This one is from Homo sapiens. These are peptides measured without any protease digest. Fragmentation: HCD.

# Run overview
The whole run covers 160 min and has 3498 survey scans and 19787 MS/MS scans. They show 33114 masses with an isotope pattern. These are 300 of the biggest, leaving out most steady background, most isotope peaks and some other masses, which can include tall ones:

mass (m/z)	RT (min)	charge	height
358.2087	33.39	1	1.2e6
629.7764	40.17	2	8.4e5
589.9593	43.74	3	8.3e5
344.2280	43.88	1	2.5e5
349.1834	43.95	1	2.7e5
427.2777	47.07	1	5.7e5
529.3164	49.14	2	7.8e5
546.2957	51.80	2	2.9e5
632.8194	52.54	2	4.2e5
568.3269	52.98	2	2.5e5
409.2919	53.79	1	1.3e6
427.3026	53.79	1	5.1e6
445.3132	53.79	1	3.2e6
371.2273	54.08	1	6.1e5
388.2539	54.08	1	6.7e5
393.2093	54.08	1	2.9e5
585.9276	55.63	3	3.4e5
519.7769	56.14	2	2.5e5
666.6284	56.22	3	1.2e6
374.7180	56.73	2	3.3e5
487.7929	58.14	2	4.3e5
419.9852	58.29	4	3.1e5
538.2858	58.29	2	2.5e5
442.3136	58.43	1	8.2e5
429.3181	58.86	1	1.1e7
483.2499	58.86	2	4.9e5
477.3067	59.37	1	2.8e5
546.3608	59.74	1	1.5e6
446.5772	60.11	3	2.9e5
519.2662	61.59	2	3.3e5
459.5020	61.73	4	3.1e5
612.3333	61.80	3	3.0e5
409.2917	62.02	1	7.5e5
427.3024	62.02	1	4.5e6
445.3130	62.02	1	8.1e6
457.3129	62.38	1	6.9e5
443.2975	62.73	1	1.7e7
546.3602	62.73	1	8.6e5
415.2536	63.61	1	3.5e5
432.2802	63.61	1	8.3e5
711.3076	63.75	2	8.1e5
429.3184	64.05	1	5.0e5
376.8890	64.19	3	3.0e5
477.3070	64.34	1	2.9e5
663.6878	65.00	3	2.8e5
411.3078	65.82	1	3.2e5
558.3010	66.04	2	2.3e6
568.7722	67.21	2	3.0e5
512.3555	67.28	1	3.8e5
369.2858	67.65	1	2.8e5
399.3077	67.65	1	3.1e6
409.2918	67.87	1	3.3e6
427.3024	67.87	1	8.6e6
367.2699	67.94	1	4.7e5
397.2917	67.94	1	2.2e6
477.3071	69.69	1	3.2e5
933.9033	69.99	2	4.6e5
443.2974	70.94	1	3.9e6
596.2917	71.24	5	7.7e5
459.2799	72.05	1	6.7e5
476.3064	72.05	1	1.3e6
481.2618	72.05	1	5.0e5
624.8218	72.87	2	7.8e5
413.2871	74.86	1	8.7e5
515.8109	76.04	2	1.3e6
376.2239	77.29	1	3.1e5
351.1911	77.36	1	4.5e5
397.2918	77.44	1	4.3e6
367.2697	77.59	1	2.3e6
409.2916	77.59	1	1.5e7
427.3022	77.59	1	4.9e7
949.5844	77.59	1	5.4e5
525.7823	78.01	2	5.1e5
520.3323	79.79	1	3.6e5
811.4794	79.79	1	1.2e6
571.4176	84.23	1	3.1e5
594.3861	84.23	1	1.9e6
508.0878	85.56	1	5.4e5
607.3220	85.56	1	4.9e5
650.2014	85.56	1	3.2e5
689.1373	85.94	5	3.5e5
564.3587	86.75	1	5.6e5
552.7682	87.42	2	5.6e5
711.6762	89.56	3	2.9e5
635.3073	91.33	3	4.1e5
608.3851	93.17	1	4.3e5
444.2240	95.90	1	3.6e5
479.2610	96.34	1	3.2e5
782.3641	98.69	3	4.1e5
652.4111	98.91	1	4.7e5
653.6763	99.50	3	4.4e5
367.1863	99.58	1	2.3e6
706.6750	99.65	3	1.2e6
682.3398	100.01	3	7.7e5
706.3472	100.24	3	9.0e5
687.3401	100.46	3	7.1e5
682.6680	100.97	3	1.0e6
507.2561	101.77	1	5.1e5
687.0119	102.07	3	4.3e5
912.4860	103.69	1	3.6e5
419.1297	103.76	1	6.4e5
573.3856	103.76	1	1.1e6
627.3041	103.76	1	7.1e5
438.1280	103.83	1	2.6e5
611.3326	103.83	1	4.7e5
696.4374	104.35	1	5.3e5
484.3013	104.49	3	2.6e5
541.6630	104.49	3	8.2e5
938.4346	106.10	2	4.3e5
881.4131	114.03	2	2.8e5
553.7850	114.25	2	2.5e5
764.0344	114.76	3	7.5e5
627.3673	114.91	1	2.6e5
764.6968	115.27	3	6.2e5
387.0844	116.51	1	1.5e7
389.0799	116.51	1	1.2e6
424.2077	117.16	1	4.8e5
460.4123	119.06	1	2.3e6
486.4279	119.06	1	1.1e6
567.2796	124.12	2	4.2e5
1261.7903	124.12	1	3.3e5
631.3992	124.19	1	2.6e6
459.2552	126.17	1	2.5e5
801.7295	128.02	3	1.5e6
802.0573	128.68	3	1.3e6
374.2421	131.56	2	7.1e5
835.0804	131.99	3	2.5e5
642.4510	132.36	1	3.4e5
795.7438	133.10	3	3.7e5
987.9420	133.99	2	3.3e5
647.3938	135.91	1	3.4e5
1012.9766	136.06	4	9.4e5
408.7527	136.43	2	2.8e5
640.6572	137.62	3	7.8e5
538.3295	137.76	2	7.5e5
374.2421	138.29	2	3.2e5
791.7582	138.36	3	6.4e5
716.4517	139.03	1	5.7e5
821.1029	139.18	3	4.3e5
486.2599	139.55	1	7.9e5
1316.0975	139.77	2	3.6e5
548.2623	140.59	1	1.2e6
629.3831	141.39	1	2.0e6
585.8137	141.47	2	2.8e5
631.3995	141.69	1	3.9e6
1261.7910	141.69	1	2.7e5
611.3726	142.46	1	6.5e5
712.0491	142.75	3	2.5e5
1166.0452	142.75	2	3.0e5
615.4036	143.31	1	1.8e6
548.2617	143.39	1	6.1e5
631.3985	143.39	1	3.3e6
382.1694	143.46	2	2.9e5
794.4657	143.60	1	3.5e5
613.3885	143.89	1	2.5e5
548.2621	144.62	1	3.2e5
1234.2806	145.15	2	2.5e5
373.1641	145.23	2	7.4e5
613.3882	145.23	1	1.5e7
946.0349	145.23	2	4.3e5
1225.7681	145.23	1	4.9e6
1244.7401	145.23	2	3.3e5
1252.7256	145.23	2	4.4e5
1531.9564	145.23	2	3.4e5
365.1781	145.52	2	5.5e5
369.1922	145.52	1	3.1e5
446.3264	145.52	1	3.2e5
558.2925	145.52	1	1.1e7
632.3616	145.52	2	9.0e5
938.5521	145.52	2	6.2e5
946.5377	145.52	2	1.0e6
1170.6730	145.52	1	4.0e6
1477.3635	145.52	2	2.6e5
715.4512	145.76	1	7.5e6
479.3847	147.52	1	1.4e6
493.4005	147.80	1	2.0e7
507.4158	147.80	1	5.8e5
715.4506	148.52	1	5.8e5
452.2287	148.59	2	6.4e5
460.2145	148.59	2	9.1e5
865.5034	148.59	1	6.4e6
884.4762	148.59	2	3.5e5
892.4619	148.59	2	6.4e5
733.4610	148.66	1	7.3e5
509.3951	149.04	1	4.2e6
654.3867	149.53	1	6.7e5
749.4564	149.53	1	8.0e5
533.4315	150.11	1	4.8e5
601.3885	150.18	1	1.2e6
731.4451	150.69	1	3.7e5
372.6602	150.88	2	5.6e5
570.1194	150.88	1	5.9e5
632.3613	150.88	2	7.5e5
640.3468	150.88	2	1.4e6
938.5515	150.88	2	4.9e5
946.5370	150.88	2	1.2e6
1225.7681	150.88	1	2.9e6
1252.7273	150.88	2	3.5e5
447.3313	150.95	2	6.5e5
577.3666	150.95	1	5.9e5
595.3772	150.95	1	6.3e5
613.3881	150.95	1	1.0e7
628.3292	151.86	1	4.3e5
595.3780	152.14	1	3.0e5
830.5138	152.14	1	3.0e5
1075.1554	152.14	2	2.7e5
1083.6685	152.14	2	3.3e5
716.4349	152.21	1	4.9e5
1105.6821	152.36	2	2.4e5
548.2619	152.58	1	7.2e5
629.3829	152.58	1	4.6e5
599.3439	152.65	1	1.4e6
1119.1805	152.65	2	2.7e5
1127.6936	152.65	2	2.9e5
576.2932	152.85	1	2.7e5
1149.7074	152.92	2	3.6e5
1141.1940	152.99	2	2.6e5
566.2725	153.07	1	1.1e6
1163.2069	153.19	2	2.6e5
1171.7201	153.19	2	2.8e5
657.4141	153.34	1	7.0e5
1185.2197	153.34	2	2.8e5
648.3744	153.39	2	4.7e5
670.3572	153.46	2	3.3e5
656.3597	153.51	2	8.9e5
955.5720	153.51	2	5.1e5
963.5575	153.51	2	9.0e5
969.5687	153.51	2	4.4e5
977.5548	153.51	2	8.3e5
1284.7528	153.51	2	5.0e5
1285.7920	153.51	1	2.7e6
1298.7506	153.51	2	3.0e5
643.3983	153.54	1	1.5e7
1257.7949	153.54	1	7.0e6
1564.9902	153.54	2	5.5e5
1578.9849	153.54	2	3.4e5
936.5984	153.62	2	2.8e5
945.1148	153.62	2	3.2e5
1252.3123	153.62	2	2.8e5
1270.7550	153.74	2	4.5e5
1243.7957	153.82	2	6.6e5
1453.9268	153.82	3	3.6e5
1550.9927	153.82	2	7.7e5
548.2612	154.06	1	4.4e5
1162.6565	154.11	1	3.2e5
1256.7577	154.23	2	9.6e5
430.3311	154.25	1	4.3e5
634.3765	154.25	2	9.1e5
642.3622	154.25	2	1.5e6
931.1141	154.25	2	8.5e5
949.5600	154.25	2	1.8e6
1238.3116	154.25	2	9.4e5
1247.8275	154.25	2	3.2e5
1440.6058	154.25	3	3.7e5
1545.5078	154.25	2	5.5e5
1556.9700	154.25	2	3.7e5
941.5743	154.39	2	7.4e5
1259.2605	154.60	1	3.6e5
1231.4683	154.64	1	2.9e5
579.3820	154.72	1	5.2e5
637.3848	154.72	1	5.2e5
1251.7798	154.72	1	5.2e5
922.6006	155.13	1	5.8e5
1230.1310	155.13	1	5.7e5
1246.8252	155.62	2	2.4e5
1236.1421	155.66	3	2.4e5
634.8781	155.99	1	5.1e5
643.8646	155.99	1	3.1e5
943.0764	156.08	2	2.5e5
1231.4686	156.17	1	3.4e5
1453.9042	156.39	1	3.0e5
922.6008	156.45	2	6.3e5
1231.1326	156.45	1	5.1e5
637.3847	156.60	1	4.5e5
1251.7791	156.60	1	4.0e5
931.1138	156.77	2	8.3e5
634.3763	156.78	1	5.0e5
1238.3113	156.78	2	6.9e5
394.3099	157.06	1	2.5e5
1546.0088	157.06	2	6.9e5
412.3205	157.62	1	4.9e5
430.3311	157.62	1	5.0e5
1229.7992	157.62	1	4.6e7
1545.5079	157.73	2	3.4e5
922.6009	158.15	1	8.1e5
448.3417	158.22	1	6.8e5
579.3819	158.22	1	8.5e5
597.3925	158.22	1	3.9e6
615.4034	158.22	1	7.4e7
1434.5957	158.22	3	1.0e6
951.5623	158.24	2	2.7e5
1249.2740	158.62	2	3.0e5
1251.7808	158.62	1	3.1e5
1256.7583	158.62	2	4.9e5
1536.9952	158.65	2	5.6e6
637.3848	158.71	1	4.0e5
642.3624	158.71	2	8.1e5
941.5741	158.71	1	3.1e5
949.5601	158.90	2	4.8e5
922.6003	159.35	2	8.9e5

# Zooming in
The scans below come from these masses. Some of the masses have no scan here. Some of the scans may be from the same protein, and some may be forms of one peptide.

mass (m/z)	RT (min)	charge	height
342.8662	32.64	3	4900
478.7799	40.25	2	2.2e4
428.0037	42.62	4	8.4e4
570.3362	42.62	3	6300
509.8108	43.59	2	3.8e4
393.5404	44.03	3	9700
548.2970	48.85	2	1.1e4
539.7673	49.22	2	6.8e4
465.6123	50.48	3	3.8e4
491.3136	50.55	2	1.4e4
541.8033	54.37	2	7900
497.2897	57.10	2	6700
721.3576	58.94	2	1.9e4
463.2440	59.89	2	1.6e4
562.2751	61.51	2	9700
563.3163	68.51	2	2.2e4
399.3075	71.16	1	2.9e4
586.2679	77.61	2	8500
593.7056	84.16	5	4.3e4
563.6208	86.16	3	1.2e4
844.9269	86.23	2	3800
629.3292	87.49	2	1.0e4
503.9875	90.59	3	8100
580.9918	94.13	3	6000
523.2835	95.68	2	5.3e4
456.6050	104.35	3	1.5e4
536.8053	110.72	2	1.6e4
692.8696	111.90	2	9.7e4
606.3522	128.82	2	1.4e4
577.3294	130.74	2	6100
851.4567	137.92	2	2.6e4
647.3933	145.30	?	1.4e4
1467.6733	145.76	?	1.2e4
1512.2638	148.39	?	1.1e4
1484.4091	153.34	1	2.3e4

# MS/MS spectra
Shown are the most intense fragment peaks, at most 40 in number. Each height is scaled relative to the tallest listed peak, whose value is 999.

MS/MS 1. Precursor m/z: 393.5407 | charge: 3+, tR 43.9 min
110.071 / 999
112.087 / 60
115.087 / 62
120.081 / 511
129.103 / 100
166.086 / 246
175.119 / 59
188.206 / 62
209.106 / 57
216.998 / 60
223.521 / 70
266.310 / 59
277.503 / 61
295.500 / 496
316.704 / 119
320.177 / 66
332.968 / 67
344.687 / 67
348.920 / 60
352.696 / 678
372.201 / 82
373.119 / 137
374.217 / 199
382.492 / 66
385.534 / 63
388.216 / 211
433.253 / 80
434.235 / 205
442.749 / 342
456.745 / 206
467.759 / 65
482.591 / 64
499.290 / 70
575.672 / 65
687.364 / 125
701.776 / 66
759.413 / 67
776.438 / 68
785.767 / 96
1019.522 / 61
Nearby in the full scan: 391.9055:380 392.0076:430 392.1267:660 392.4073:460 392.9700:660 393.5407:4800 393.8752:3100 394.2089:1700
Proposed peptide: RYIRDAHTF
Estimated probability: 0.99
Matched peaks: 110.071 (H immonium) | 352.696 (b5 2+) | 120.081 (F immonium) | 166.086 (y1) | 388.216 (b6 2+) | 456.745 (b7 2+) | 687.364 (b5-NH3) | 433.253 (b3) | 320.177 (b2) | 112.087 (R-NH3 immonium)

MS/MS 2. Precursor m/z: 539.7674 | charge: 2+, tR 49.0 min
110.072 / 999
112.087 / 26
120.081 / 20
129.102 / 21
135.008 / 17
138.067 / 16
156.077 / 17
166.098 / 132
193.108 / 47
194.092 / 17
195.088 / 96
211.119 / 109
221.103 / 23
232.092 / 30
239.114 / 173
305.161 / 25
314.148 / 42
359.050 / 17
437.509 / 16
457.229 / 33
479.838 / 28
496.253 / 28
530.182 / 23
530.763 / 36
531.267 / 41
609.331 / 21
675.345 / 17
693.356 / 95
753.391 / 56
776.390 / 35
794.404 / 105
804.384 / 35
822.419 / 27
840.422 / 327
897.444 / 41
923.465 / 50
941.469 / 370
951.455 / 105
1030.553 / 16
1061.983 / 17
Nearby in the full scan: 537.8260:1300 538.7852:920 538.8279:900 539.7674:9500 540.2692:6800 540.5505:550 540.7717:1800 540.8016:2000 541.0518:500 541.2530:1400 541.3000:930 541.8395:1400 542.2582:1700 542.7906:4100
Proposed peptide: HTSGSLSSRF
Estimated probability: 0.99
Matched peaks: 110.072 (H immonium) | 941.469 (y9) | 840.422 (y8) | 239.114 (b2) | 211.119 (a2) | 753.391 (y7) | 923.465 (y9-H2O) | 531.267 (precursor-H2O 2+ isotope) | 530.763 (precursor-H2O 2+) | 457.229 (b9 2+) | 232.092 (int(SGS)) | 496.253 (y4) | 822.419 (y8-H2O) | 112.087 (R-NH3 immonium) | 305.161 (y2-NH3) | 221.103 (b2-H2O) | 609.331 (y5) | 120.081 (F immonium)

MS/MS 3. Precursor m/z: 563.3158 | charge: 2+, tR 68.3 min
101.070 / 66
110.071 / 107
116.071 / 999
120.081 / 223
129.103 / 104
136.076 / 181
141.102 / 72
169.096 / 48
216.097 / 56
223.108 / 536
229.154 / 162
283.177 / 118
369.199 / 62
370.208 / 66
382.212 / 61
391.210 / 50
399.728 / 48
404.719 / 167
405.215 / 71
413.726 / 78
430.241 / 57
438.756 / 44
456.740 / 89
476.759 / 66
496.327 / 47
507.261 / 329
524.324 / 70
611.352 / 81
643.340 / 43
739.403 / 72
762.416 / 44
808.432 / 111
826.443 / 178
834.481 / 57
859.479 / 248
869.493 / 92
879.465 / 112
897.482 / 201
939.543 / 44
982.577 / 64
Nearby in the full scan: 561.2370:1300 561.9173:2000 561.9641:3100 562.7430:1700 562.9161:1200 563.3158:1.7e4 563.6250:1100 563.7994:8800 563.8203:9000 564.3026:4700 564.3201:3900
Proposed peptide: APGKGLSQSALP
Estimated probability: 0.99
Matched peaks: 116.071 (y1) | 897.482 (b10) | 826.443 (b9) | 404.719 (b9-H2O 2+) | 229.154 (y2) | 283.177 (int(PGK)) | 879.465 (b10-H2O) | 808.432 (b9-H2O) | 611.352 (b7) | 413.726 (b9 2+) | 141.102 (a2) | 739.403 (b8) | 405.215 (b9-NH3 2+) | 524.324 (b6) | 101.070 (Q immonium) | 370.208 (b8 2+) | 216.097 (int(SQ)) | 169.096 (b2) | 496.327 (a6)

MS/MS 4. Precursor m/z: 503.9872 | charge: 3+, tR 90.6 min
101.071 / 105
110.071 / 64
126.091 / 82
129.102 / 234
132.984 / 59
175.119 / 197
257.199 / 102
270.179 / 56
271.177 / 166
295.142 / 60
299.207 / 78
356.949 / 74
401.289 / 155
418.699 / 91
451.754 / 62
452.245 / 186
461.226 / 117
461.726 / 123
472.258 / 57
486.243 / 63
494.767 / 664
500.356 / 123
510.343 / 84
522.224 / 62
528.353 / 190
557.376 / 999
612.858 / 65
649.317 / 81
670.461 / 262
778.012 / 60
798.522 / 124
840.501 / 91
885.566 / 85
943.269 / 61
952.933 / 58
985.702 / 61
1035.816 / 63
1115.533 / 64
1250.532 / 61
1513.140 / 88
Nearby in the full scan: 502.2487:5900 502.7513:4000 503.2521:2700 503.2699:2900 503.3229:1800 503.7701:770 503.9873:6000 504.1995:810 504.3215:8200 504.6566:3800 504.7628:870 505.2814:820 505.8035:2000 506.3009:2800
Proposed peptide: KKGLTPSQIGVILR
Estimated probability: 0.99
Matched peaks: 557.376 (y5) | 670.461 (y6) | 129.102 (b2 2+) | 175.119 (y1) | 528.353 (b5) | 271.177 (y2-NH3) | 401.289 (y3) | 798.522 (y7) | 500.356 (y4) | 101.071 (Q immonium) | 257.199 (b2) | 840.501 (b8) | 885.566 (y8) | 510.343 (b5-H2O) | 299.207 (int(KGL))

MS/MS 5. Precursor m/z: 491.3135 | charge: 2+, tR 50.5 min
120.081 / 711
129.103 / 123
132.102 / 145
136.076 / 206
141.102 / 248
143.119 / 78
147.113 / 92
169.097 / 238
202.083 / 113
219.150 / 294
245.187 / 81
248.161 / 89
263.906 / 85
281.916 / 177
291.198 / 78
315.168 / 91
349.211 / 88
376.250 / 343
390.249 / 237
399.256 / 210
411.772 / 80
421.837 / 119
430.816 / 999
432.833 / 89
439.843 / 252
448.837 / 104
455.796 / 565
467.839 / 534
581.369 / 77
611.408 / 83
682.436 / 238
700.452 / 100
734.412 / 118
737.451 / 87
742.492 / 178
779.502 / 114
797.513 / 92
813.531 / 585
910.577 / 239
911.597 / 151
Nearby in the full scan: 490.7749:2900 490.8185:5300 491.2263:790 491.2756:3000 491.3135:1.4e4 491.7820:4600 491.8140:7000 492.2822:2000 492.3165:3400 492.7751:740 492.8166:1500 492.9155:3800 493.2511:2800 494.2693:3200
Proposed peptide: APAGRKVGLI
Estimated probability: 0.99
Matched peaks: 813.531 (y8) | 455.796 (y9 2+) | 141.102 (a2) | 910.577 (y9) | 169.097 (b2) | 742.492 (y7) | 132.102 (y1) | 737.451 (b8) | 245.187 (y2)

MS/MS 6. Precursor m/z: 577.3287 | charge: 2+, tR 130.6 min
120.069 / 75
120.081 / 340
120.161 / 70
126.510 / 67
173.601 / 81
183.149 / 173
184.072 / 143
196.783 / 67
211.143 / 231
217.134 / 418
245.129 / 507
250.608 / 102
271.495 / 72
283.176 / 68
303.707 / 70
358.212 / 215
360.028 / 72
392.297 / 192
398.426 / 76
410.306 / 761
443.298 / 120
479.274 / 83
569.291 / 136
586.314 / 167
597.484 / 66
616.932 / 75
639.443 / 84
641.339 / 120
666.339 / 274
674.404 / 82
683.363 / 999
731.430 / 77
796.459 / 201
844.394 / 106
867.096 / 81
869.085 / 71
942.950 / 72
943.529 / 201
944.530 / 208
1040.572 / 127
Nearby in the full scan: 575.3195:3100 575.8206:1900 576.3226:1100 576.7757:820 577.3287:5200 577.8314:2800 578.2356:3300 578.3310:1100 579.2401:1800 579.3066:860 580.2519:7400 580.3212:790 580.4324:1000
Proposed peptide: LPFIPPQRW
Estimated probability: 0.99
Matched peaks: 683.363 (y5) | 245.129 (int(PF)) | 217.134 (int(PF-CO)) | 120.081 (F immonium) | 666.339 (y5-NH3) | 211.143 (b2) | 358.212 (b3) | 944.530 (y7 isotope) | 796.459 (y6) | 943.529 (y7) | 183.149 (a2) | 586.314 (y4) | 569.291 (y4-NH3) | 1040.572 (y8) | 479.274 (int(PPQR))

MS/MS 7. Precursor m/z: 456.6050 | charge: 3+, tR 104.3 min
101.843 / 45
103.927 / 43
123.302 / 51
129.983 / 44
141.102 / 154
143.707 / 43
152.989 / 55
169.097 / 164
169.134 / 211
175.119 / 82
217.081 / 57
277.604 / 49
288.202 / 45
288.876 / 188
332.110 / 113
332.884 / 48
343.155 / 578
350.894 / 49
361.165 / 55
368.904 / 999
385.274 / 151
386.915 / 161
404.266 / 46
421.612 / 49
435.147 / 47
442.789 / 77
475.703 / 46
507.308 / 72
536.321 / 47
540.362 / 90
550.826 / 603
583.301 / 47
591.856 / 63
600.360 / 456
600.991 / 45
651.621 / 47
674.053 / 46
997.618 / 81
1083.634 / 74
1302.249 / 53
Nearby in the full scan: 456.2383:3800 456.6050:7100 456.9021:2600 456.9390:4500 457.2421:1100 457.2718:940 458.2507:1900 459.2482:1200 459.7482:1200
Proposed peptide: APVSEDLVIRLR
Estimated probability: 0.99
Matched peaks: 550.826 (y9 2+) | 600.360 (y10 2+) | 169.097 (b2) | 141.102 (a2) | 385.274 (y6 2+) | 332.110 (int(SED)) | 540.362 (y4-NH3) | 175.119 (y1) | 442.789 (y7 2+) | 507.308 (y8 2+) | 288.202 (y2)

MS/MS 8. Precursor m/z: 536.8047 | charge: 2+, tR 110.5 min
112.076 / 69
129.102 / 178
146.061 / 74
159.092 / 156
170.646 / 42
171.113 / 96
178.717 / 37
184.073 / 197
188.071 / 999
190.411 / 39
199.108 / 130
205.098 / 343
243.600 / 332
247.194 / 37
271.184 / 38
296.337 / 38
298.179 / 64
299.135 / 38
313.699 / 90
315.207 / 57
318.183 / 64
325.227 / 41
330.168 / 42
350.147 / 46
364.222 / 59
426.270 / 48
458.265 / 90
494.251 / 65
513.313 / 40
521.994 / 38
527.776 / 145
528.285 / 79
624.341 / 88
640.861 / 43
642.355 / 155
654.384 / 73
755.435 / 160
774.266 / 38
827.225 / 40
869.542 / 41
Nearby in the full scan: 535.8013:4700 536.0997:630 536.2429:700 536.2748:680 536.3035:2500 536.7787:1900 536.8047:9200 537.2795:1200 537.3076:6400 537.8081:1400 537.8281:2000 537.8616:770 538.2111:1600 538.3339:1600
Proposed peptide: TPVKSELLW
Estimated probability: 0.99
Matched peaks: 205.098 (y1) | 755.435 (b7) | 159.092 (W immonium) | 642.355 (b6) | 199.108 (b2) | 171.113 (a2) | 458.265 (int(KSEL)) | 624.341 (b6-H2O) | 528.285 (precursor-NH3 2+) | 654.384 (int(PVKSEL)) | 298.179 (b3) | 318.183 (y2) | 315.207 (int(VKS)) | 426.270 (b4) | 330.168 (int(SEL)) | 325.227 (int(PVK)) | 513.313 (b5)

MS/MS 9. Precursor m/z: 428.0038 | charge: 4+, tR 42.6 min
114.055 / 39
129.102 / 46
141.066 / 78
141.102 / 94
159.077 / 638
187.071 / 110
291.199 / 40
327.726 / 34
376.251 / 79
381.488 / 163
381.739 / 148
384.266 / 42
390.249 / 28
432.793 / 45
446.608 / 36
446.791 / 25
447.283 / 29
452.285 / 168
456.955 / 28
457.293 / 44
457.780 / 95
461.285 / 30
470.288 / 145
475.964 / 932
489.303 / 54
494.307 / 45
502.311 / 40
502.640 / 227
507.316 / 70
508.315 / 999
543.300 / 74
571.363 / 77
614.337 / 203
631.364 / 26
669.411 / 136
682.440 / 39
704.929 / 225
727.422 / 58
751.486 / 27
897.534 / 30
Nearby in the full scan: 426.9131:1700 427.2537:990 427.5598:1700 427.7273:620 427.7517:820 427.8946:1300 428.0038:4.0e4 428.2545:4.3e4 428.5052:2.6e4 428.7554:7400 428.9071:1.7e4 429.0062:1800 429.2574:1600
Proposed peptide: DAPAGRKVGLIAARRTG
Estimated probability: 0.90
Matched peaks: 508.315 (y15 3+) | 475.964 (y14 3+) | 159.077 (a2) | 704.929 (y14-NH3 2+) | 614.337 (y6-NH3) | 452.285 (y13 3+) | 381.488 (y15 4+) | 381.739 (y15 4+ isotope) | 669.411 (y13-NH3 2+) | 187.071 (b2) | 457.780 (y9 2+) | 571.363 (y11 2+) | 543.300 (y5-NH3) | 507.316 (y10 2+) | 727.422 (y7-NH3) | 897.534 (y9-NH3) | 631.364 (y6)

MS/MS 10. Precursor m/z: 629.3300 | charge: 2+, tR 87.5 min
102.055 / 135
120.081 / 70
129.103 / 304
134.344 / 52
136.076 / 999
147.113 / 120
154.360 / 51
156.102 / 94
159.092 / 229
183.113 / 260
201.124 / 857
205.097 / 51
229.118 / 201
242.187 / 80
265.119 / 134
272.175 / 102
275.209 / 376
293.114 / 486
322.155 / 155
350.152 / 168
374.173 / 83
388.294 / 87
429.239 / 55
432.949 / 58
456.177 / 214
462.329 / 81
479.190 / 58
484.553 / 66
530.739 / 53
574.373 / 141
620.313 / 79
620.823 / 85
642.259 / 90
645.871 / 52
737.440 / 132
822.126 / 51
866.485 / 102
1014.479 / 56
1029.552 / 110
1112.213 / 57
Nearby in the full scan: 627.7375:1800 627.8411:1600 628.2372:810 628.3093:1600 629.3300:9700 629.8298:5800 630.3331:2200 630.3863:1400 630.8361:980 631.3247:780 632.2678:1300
Proposed peptide: EVYEYWIKK
Estimated probability: 0.99
Matched peaks: 136.076 (Y immonium) | 201.124 (a2) | 293.114 (int(YE)) | 275.209 (y2) | 129.103 (y1-H2O) | 159.092 (W immonium) | 456.177 (int(YEY)) | 229.118 (b2) | 350.152 (int(YW)) | 322.155 (int(YW-CO)) | 574.373 (y4) | 102.055 (a1) | 265.119 (int(YE-CO)) | 737.440 (y5) | 147.113 (y1) | 1029.552 (y7) | 866.485 (y6) | 642.259 (int(YEYW)) | 388.294 (y3) | 620.823 (precursor-NH3 2+) | 374.173 (b3-H2O) | 242.187 (int(IK))

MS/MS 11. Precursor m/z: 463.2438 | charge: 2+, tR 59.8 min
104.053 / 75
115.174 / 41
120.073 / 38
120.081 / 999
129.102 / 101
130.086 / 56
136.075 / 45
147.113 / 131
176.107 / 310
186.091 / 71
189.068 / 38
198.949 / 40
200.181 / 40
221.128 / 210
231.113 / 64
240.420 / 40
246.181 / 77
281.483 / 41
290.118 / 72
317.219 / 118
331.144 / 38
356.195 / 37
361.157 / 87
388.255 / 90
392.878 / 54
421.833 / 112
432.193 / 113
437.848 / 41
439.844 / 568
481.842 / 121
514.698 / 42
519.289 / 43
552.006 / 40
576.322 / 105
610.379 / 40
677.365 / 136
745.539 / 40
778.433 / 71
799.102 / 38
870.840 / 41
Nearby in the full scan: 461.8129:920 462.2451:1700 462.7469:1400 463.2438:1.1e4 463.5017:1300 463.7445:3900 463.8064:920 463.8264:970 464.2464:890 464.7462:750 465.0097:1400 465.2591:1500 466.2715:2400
Proposed peptide: FTTGMAAVK
Estimated probability: 0.99
Matched peaks: 120.081 (F immonium) | 221.128 (a2) | 677.365 (y7) | 147.113 (y1) | 317.219 (y3) | 576.322 (y6) | 129.102 (y1-H2O) | 388.255 (y4) | 361.157 (int(TGMA)) | 246.181 (y2) | 104.053 (M immonium) | 290.118 (int(TGM)) | 231.113 (b2-H2O) | 130.086 (y1-NH3) | 189.068 (int(GM)) | 331.144 (int(GMAA))

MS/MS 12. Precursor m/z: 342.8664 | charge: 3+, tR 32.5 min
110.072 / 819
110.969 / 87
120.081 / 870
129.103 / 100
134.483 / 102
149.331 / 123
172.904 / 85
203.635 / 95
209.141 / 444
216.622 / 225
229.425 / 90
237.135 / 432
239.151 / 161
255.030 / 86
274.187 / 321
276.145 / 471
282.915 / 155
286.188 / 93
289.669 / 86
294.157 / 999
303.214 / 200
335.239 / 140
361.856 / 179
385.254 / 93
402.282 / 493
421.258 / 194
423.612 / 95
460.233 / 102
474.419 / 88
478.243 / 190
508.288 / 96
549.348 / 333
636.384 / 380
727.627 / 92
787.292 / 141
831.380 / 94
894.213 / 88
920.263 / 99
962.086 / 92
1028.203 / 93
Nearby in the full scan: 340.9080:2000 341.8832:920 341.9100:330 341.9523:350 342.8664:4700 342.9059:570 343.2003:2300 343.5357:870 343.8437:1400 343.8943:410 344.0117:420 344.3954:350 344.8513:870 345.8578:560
Proposed peptide: HVGPSFVRK
Estimated probability: 0.99
Matched peaks: 294.157 (b3) | 120.081 (F immonium) | 110.072 (H immonium) | 402.282 (y3) | 276.145 (b3-H2O) | 209.141 (a2) | 237.135 (b2) | 636.384 (y5) | 549.348 (y4) | 303.214 (y2) | 478.243 (b5) | 460.233 (b5-H2O) | 129.103 (y1-H2O) | 385.254 (y3-NH3) | 286.188 (y2-NH3)

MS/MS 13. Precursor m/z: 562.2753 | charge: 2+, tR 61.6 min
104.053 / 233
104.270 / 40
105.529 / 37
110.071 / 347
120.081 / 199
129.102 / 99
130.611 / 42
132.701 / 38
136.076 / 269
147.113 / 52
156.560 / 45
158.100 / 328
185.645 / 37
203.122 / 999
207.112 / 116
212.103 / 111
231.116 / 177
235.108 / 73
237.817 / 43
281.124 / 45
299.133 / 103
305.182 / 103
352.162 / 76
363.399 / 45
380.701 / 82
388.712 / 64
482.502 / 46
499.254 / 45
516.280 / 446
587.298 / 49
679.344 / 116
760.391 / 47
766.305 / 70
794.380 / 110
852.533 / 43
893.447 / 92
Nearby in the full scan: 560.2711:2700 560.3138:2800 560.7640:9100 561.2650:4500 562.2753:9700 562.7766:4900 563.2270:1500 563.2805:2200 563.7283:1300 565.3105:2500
Proposed peptide: MVVDYPNSAK
Estimated probability: 0.99
Matched peaks: 203.122 (a2) | 516.280 (y5) | 136.076 (Y immonium) | 104.053 (M immonium) | 231.116 (b2) | 679.344 (y6) | 212.103 (int(PN)) | 794.380 (y7) | 299.133 (int(PNS)) | 305.182 (y3) | 129.102 (y1-H2O) | 893.447 (y8) | 147.113 (y1) | 281.124 (int(PNS-H2O)) | 499.254 (y5-NH3)

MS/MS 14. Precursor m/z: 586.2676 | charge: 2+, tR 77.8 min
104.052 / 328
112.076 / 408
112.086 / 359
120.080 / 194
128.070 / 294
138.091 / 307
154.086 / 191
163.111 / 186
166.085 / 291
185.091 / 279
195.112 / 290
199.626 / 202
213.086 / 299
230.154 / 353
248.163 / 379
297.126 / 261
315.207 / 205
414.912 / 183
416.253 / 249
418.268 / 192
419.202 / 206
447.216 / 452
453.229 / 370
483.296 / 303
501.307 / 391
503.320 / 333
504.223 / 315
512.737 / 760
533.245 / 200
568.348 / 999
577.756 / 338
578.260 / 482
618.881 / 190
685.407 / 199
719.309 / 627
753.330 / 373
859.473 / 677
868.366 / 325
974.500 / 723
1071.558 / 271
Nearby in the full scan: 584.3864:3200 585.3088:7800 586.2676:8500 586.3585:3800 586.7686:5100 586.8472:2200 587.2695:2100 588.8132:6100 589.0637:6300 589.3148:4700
Proposed peptide: RFDNADRMF
Estimated probability: 0.99
Matched peaks: 719.309 (b6) | 578.260 (precursor-NH3 2+ isotope) | 753.330 (y6) | 453.229 (y3) | 112.086 (R-NH3 immonium) | 577.756 (precursor-NH3 2+) | 104.052 (M immonium) | 868.366 (y7) | 166.085 (y1) | 297.126 (y2) | 419.202 (b3) | 533.245 (b4) | 120.080 (F immonium)

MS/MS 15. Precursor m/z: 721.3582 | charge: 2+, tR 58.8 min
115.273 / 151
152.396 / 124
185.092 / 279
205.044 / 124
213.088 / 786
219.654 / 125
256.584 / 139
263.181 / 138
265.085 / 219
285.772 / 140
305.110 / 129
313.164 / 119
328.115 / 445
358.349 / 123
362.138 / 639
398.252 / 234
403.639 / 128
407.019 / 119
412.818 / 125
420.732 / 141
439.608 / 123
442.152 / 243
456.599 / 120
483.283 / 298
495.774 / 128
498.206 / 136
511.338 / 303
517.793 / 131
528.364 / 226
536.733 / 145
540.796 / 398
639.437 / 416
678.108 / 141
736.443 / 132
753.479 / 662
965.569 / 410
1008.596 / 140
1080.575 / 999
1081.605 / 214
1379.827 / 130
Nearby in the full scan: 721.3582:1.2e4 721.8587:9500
Proposed peptide: RQILKNPDDPDM
Estimated probability: 0.99
Matched peaks: 1080.575 (b9) | 213.088 (int(PD)) | 753.479 (b6) | 362.138 (y3) | 328.115 (int(PDD)) | 639.437 (b5) | 965.569 (b8) | 540.796 (b9 2+) | 511.338 (b4) | 483.283 (b8 2+) | 185.092 (int(PD-CO)) | 398.252 (b3) | 265.085 (y2) | 736.443 (b6-NH3)

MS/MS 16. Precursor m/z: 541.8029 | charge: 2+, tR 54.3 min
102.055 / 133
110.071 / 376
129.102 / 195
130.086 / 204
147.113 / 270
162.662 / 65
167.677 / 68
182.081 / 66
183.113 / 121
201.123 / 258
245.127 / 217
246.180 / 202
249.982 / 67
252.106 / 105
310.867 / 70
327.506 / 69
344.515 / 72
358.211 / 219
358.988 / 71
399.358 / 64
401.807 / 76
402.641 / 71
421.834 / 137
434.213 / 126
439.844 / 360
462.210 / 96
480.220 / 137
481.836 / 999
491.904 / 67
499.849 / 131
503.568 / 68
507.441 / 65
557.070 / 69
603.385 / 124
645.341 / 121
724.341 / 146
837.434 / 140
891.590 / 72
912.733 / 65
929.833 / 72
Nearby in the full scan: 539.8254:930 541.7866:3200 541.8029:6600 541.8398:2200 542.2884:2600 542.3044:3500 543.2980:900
Proposed peptide: EVNHPFIVK
Estimated probability: 0.98
Matched peaks: 110.071 (H immonium) | 147.113 (y1) | 201.123 (a2) | 358.211 (int(PFI)) | 130.086 (y1-NH3) | 246.180 (y2) | 129.102 (y1-H2O) | 724.341 (b6) | 837.434 (b7) | 480.220 (b4) | 102.055 (a1) | 603.385 (y5) | 462.210 (b4-H2O)

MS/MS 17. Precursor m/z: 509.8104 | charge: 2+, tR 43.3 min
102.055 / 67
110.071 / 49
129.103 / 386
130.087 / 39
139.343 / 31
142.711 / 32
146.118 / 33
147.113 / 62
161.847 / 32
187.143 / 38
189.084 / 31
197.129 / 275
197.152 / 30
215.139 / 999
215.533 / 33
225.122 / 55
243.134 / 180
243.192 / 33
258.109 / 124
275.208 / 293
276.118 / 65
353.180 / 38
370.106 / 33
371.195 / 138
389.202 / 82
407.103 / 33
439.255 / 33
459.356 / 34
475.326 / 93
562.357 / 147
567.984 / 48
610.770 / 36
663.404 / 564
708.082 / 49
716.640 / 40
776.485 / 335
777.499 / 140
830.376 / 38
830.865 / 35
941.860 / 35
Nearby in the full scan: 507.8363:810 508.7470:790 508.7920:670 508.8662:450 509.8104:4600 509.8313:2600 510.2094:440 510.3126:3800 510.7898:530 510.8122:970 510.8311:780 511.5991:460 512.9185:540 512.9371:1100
Proposed peptide: EIITSSIKK
Estimated probability: 0.99
Matched peaks: 215.139 (a2) | 663.404 (y6) | 129.103 (y1-H2O) | 776.485 (y7) | 275.208 (y2) | 243.134 (b2) | 562.357 (y5) | 258.109 (int(TSS-H2O)) | 475.326 (y4) | 389.202 (int(ITSS)) | 102.055 (a1) | 276.118 (int(TSS)) | 147.113 (y1) | 225.122 (b2-H2O) | 130.087 (y1-NH3) | 439.255 (b4-H2O)

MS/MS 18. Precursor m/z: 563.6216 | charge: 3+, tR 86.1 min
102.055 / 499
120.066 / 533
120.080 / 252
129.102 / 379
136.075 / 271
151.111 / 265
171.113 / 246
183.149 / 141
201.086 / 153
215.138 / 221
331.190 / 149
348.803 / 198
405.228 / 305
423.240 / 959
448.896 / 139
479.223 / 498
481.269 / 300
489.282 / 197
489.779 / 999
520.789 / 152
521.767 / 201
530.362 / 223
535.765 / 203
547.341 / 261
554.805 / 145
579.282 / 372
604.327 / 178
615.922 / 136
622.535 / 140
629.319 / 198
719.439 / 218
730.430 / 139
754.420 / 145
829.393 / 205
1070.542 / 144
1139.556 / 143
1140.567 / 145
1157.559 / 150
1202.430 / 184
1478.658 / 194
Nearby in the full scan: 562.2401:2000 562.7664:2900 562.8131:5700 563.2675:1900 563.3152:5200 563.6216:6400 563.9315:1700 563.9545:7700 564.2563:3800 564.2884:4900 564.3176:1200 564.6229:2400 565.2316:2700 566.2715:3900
Proposed peptide: AEKAYHEQLSVAEIT
Estimated probability: 0.90
Matched peaks: 120.066 (y1) | 102.055 (y1-H2O) | 479.223 (b8 2+) | 579.282 (b10 2+) | 136.075 (Y immonium) | 215.138 (y2-H2O) | 829.393 (b7) | 535.765 (b9 2+) | 201.086 (b2) | 1157.559 (b10) | 1140.567 (b10-H2O isotope) | 1070.542 (b9) | 1139.556 (b10-H2O)

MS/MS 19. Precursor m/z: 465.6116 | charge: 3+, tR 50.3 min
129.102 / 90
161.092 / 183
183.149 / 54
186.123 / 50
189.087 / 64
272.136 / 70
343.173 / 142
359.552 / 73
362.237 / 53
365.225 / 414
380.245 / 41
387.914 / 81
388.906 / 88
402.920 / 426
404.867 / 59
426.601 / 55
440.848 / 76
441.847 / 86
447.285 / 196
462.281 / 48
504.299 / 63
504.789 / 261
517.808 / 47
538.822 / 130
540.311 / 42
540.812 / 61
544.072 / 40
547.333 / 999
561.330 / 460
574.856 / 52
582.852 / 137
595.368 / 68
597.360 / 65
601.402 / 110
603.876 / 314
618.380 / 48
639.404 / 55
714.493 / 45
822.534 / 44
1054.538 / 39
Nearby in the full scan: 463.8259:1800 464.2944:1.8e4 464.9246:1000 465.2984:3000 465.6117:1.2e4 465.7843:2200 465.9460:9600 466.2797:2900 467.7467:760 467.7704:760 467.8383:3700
Proposed peptide: RDAPAGRKVGLIAA
Estimated probability: 0.90
Matched peaks: 561.330 (b11 2+) | 504.789 (b10 2+) | 161.092 (y2) | 343.173 (b3) | 272.136 (b2)

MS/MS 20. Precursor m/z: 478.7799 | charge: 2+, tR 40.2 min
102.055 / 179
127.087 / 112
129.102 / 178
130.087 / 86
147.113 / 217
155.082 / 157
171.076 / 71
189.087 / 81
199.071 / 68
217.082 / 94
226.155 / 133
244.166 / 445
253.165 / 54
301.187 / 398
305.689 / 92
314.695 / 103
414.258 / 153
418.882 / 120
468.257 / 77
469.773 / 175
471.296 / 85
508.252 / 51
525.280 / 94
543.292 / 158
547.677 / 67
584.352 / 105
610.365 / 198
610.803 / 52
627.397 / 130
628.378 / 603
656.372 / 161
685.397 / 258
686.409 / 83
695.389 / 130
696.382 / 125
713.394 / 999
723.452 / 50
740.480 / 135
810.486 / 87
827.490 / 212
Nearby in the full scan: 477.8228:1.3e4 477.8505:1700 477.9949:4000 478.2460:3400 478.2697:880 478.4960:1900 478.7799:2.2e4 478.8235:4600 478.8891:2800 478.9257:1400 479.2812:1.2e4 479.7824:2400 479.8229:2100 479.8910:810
Proposed peptide: ESIRGIGPK
Estimated probability: 0.99
Matched peaks: 713.394 (b7) | 628.378 (a6) | 244.166 (y2) | 301.187 (y3) | 685.397 (a7) | 147.113 (y1) | 610.365 (y6-NH3) | 102.055 (a1) | 129.102 (y1-H2O) | 469.773 (precursor-H2O 2+) | 656.372 (b6) | 543.292 (b5) | 155.082 (int(GP)) | 414.258 (y8 2+) | 740.480 (y7) | 226.155 (y2-H2O) | 627.397 (y6) | 695.389 (b7-H2O) | 127.087 (int(GP-CO)) | 525.280 (b5-H2O) | 217.082 (b2) | 305.689 (y6-NH3 2+) | 810.486 (y8-NH3) | 130.087 (y1-NH3) | 471.296 (y5) | 189.087 (a2) | 468.257 (b4-H2O) | 199.071 (b2-H2O) | 723.452 (y7-NH3)

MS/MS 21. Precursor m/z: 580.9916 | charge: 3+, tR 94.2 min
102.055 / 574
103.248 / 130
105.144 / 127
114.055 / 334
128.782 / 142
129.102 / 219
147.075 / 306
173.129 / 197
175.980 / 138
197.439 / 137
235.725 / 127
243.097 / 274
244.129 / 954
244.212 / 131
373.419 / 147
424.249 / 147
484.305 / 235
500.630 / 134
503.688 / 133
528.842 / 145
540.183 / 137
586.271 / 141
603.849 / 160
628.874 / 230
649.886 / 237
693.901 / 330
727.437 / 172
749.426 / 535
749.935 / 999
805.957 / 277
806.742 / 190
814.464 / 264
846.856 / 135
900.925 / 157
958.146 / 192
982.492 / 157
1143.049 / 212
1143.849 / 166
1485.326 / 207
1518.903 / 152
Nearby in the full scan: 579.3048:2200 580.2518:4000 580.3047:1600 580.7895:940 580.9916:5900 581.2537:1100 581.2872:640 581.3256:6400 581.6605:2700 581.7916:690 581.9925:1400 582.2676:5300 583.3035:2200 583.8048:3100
Proposed peptide: [+42.0106]-AETVADTRRLITKPQ
Estimated probability: 0.90
Matched peaks: 749.935 (y13 2+) | 244.129 (y2) | 102.055 (E immonium) | 749.426 (b13 2+) | 114.055 (b1) | 147.075 (y1) | 805.957 (y14-NH3 2+) | 243.097 (b2) | 814.464 (y14 2+) | 649.886 (y11 2+)

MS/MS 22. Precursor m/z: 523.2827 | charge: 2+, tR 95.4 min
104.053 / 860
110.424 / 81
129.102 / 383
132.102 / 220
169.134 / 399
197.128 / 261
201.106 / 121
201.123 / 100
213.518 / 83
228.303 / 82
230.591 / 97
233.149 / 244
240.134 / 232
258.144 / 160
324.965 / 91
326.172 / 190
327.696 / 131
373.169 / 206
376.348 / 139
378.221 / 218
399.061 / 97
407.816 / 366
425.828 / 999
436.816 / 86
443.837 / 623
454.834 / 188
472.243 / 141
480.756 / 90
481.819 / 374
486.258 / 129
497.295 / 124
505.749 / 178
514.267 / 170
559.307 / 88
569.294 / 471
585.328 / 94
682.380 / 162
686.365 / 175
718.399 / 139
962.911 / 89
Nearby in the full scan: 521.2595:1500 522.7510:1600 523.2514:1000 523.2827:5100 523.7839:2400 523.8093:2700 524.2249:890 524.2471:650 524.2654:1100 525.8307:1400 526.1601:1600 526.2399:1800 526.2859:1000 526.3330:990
Proposed peptide: unidentified

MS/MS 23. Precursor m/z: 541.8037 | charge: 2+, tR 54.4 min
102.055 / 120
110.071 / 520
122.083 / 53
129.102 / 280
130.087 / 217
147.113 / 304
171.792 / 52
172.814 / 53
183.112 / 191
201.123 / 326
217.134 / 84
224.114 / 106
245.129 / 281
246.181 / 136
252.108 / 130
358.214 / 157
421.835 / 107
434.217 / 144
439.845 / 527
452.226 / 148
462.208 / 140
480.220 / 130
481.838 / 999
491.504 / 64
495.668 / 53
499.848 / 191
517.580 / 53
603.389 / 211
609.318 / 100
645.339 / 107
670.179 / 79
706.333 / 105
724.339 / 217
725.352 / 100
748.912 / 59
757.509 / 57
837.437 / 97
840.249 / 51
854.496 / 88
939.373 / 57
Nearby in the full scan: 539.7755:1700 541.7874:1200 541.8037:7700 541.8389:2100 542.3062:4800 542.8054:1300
The same precursor as scan 16 and at about the same time. Recurring here: scan 16's b4, b6, b7, y1, y2 and y5.
Proposed peptide: EVNHPFIVK
Estimated probability: 0.99
Matched peaks: 110.071 (H immonium) | 201.123 (a2) | 147.113 (y1) | 129.102 (y1-H2O) | 130.087 (y1-NH3) | 724.339 (b6) | 603.389 (y5) | 358.214 (int(PFI)) | 452.226 (a4) | 462.208 (b4-H2O) | 246.181 (y2) | 480.220 (b4) | 102.055 (a1) | 706.333 (b6-H2O) | 837.437 (b7) | 854.496 (y7)

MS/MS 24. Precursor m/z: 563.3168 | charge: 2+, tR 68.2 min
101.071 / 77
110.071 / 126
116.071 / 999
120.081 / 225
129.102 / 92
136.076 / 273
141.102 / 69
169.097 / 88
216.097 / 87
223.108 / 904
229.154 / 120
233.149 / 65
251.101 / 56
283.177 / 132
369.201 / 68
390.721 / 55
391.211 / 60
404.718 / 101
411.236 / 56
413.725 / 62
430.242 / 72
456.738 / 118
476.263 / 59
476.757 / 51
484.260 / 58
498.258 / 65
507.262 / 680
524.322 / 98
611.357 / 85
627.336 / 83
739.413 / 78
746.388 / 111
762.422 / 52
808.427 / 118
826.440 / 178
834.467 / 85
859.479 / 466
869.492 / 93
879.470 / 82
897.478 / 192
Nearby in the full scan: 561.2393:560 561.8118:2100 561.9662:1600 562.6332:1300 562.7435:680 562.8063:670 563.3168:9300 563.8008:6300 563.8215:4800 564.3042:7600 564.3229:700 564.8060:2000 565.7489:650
Same precursor as scan 3 and at about the same time. Recurring here: that scan's b6, b7, b8, b9, b9 2+, b10, y1 and y2.
Proposed peptide: APGKGLSQSALP
Estimated probability: 0.99
Matched peaks: 116.071 (y1) | 897.478 (b10) | 826.440 (b9) | 283.177 (int(PGK)) | 229.154 (y2) | 808.427 (b9-H2O) | 404.718 (b9-H2O 2+) | 524.322 (b6) | 169.097 (b2) | 611.357 (b7) | 879.470 (b10-H2O) | 739.413 (b8) | 101.071 (Q immonium) | 141.102 (a2) | 498.258 (y5-NH3) | 413.725 (b9 2+) | 411.236 (b5)

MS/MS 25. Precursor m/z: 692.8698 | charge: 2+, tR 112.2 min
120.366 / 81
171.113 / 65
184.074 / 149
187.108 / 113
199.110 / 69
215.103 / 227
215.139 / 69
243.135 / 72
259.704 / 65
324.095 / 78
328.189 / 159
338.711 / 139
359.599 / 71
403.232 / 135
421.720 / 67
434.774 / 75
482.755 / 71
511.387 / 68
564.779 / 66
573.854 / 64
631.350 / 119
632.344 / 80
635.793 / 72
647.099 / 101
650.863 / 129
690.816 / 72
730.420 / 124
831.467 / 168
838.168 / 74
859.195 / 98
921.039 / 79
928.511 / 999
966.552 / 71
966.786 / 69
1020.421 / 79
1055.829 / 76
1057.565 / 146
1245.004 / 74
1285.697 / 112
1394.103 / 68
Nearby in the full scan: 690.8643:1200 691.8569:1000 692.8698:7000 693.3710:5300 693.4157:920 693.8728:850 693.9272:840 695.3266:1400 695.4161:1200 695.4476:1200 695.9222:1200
Proposed peptide: VDLEPTVIDEVR
Estimated probability: 0.99
Matched peaks: 928.511 (y8) | 215.103 (b2) | 831.467 (y7) | 328.189 (b3) | 1057.565 (y9) | 403.232 (y3) | 730.420 (y6) | 631.350 (y5) | 187.108 (a2) | 1285.697 (y11) | 243.135 (int(LE)) | 215.139 (int(LE-CO)) | 199.110 (int(PT)) | 171.113 (int(PT-CO))

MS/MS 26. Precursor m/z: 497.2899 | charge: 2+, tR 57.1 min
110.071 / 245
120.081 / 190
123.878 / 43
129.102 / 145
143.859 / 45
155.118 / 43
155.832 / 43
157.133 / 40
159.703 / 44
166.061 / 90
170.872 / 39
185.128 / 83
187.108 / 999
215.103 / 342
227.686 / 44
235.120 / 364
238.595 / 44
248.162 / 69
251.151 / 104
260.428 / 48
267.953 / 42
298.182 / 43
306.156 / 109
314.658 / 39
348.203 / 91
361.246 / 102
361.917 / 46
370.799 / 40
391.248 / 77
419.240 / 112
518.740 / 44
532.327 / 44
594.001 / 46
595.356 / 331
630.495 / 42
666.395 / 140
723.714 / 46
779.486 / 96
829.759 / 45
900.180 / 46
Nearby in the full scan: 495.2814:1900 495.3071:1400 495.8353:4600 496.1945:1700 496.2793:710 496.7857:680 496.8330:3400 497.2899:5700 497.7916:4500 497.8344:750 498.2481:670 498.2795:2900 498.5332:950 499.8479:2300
Proposed peptide: DVLAPHLTK
Estimated probability: 0.99
Matched peaks: 187.108 (a2) | 235.120 (int(PH)) | 215.103 (b2) | 595.356 (y5) | 110.071 (H immonium) | 129.102 (y1-H2O) | 666.395 (y6) | 419.240 (int(LAPH)) | 306.156 (int(APH)) | 251.151 (int(HL)) | 361.246 (y3) | 779.486 (y7) | 348.203 (int(PHL)) | 185.128 (int(LA)) | 248.162 (y2) | 298.182 (y5 2+) | 157.133 (int(LA-CO))

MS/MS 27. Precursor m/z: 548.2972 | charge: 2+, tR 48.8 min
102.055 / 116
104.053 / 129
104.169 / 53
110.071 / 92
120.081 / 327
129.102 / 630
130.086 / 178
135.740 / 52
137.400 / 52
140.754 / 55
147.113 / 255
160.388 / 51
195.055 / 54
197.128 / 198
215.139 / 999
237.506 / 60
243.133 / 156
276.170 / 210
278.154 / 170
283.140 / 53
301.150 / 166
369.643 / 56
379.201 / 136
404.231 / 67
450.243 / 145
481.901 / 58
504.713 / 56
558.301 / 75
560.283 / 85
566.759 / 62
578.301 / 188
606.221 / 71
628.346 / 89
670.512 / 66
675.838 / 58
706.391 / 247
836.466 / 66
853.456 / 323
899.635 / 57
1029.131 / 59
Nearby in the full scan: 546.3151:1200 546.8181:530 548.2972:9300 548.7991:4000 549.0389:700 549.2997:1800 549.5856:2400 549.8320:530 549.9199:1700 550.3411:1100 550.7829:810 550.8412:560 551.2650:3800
Proposed peptide: EIFKQATMK
Estimated probability: 0.99
Matched peaks: 215.139 (a2) | 129.102 (y1-H2O) | 120.081 (F immonium) | 853.456 (y7) | 147.113 (y1) | 706.391 (y6) | 276.170 (int(FK)) | 578.301 (y5) | 130.086 (y1-NH3) | 278.154 (y2) | 301.150 (int(QAT)) | 243.133 (b2) | 450.243 (y4) | 379.201 (y3) | 104.053 (M immonium) | 102.055 (a1) | 628.346 (b5-H2O) | 560.283 (y5-H2O) | 404.231 (int(FKQ)) | 283.140 (int(QAT-H2O))

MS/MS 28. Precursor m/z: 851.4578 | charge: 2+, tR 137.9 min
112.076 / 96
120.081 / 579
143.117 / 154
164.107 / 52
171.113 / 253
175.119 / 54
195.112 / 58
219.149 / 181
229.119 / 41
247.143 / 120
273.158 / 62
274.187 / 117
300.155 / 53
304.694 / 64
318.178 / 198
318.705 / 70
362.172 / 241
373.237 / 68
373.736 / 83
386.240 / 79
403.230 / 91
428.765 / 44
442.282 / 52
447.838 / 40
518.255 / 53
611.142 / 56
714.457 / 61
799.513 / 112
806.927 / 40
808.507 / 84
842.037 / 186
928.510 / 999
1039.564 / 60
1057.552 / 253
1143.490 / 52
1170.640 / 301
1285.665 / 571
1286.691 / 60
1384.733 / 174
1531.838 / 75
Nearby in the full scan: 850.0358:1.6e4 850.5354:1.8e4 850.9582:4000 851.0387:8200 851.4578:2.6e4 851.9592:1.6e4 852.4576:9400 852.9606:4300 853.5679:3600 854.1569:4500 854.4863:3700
Compared with scan 25, this peptide measures about 317.18 Da heavier. Recurring here: scan 25's y3, y8 and y9.
Proposed peptide: AVFVDLEPTVIDEVR
Estimated probability: 0.99
Matched peaks: 928.510 (y8) | 120.081 (F immonium) | 1285.665 (y11) | 1170.640 (y10) | 171.113 (b2) | 1057.552 (y9) | 362.172 (int(FVD)) | 318.178 (b3) | 219.149 (int(VF-CO)) | 1384.733 (y12) | 143.117 (a2) | 247.143 (int(VF)) | 274.187 (y2) | 403.230 (y3) | 175.119 (y1) | 518.255 (y4) | 229.119 (int(DL)) | 806.927 (y14-H2O 2+)

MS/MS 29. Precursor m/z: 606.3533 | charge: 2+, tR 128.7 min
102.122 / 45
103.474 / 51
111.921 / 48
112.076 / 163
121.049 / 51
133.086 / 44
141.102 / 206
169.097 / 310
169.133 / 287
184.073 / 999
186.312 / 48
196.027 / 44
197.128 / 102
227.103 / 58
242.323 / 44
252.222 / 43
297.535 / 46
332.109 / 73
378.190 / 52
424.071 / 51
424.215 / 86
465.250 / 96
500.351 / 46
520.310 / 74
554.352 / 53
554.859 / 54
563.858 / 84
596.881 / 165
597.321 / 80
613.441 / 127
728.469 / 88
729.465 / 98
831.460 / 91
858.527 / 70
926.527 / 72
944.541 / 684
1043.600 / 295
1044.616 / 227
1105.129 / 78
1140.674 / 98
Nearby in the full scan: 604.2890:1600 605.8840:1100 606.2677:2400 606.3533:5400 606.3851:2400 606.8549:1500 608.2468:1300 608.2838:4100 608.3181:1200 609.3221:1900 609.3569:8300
Proposed peptide: APVSEDLVIRL
Estimated probability: 0.99
Matched peaks: 944.541 (y8) | 169.097 (b2) | 1043.600 (y9) | 141.102 (a2) | 613.441 (y5) | 1140.674 (y10) | 728.469 (y6) | 332.109 (int(SED)) | 926.527 (y8-H2O) | 500.351 (y4)

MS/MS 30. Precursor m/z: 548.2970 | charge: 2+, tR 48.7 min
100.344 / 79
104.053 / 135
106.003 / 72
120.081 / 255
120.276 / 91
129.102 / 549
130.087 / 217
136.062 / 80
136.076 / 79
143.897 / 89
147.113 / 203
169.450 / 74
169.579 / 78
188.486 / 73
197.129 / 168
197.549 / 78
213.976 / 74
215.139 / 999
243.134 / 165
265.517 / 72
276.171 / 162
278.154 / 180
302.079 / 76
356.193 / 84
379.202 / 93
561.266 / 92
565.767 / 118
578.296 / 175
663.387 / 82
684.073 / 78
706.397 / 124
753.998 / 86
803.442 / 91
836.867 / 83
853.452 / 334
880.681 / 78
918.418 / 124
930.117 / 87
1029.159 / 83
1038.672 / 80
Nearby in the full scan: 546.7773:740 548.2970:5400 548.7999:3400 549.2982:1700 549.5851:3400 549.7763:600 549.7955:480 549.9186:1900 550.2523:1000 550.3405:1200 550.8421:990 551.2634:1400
Same precursor as scan 27 and at about the same time. Shared peaks include that scan's b2, y1, y2, y3, y5, y6 and y7.
Proposed peptide: EIFKQATMK
Estimated probability: 0.99
Matched peaks: 215.139 (a2) | 129.102 (y1-H2O) | 853.452 (y7) | 120.081 (F immonium) | 130.087 (y1-NH3) | 147.113 (y1) | 278.154 (y2) | 578.296 (y5) | 243.134 (b2) | 276.171 (int(FK)) | 104.053 (M immonium) | 706.397 (y6) | 379.202 (y3) | 561.266 (y5-NH3)

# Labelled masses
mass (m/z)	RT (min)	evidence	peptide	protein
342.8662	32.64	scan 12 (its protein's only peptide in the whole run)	HVGPSFVRK	GAB3 (rests on one peptide)
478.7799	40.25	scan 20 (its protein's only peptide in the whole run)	ESIRGIGPK	FEN1 (rests on one peptide)
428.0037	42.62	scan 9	DAPAGRKVGLIAARRTG	RPL8
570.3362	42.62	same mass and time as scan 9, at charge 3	DAPAGRKVGLIAARRTG	RPL8
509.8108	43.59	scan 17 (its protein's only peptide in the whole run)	EIITSSIKK	BRK1 (rests on one peptide)
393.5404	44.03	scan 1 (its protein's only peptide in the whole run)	RYIRDAHTF	ARHGAP35 (rests on one peptide)
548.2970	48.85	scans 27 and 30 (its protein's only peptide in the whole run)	EIFKQATMK	KYNU (rests on one peptide)
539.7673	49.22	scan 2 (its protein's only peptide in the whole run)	HTSGSLSSRF	GRAMD1A (rests on one peptide)
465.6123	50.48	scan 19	RDAPAGRKVGLIAA	RPL8
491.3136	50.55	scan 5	APAGRKVGLI	RPL8
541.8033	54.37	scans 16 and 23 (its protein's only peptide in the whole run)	EVNHPFIVK	RPS6KA3 (or a close relative) (rests on one peptide)
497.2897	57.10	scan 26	DVLAPHLTK	MYO18A
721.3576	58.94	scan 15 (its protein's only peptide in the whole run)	RQILKNPDDPDM	FLG, a contaminant (rests on one peptide)
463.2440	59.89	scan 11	FTTGMAAVK	MYO18A
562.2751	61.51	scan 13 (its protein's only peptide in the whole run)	MVVDYPNSAK	BUD23 (rests on one peptide)
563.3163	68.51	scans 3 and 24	APGKGLSQSALP	RPS13
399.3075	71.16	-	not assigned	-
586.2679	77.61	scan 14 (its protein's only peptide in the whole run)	RFDNADRMF	NSMAF (rests on one peptide)
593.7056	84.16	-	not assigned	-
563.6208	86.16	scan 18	AEKAYHEQLSVAEIT	TUBA1B (or a close relative)
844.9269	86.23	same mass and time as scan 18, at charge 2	AEKAYHEQLSVAEIT	TUBA1B (or a close relative)
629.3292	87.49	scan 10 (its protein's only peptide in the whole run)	EVYEYWIKK	EPC1 (rests on one peptide)
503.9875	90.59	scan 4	KKGLTPSQIGVILR	RPS13
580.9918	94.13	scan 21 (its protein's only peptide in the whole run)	[+42.0106]-AETVADTRRLITKPQ	SNX3 (rests on one peptide)
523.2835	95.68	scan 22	not assigned	-
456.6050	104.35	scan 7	APVSEDLVIRLR	TOR1AIP1
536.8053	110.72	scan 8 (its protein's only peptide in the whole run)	TPVKSELLW	ZNF830 (rests on one peptide)
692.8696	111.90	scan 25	VDLEPTVIDEVR	TUBA1B (or a close relative)
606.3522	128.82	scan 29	APVSEDLVIRL	TOR1AIP1
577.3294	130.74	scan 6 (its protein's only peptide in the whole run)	LPFIPPQRW	BCAP29 (rests on one peptide)
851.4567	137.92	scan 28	AVFVDLEPTVIDEVR	TUBA1B (or a close relative)
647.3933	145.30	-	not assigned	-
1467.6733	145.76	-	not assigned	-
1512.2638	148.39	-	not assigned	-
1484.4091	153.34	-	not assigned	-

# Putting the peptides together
- Scans 3, 4 and 24: 2 peptides of Small ribosomal subunit protein uS15 (RPS13, P62277). These scans cover residues 6-17 and 42-55 of its 151 residues.
- Scans 5, 9 and 19: 3 peptides of Large ribosomal subunit protein uL2 (RPL8, P62917). These scans cover residues 227-244 of its 257 residues.
- Scans 7 and 29: 2 peptides of Torsin-1A-interacting protein 1 (TOR1AIP1, Q5JTV8). These scans cover residues 183-194 of its 583 residues.
- Scans 11 and 26: 2 peptides of Unconventional myosin-XVIIIa (MYO18A, Q92614). These scans cover residues 1009-1017 and 1126-1134 of its 2054 residues.
- Scans 18, 25 and 28: 3 peptides of Tubulin alpha-1B chain (TUBA1B, P68363). These scans cover residues 65-79 and 278-292 of its 451 residues. Each could also come from a close relative.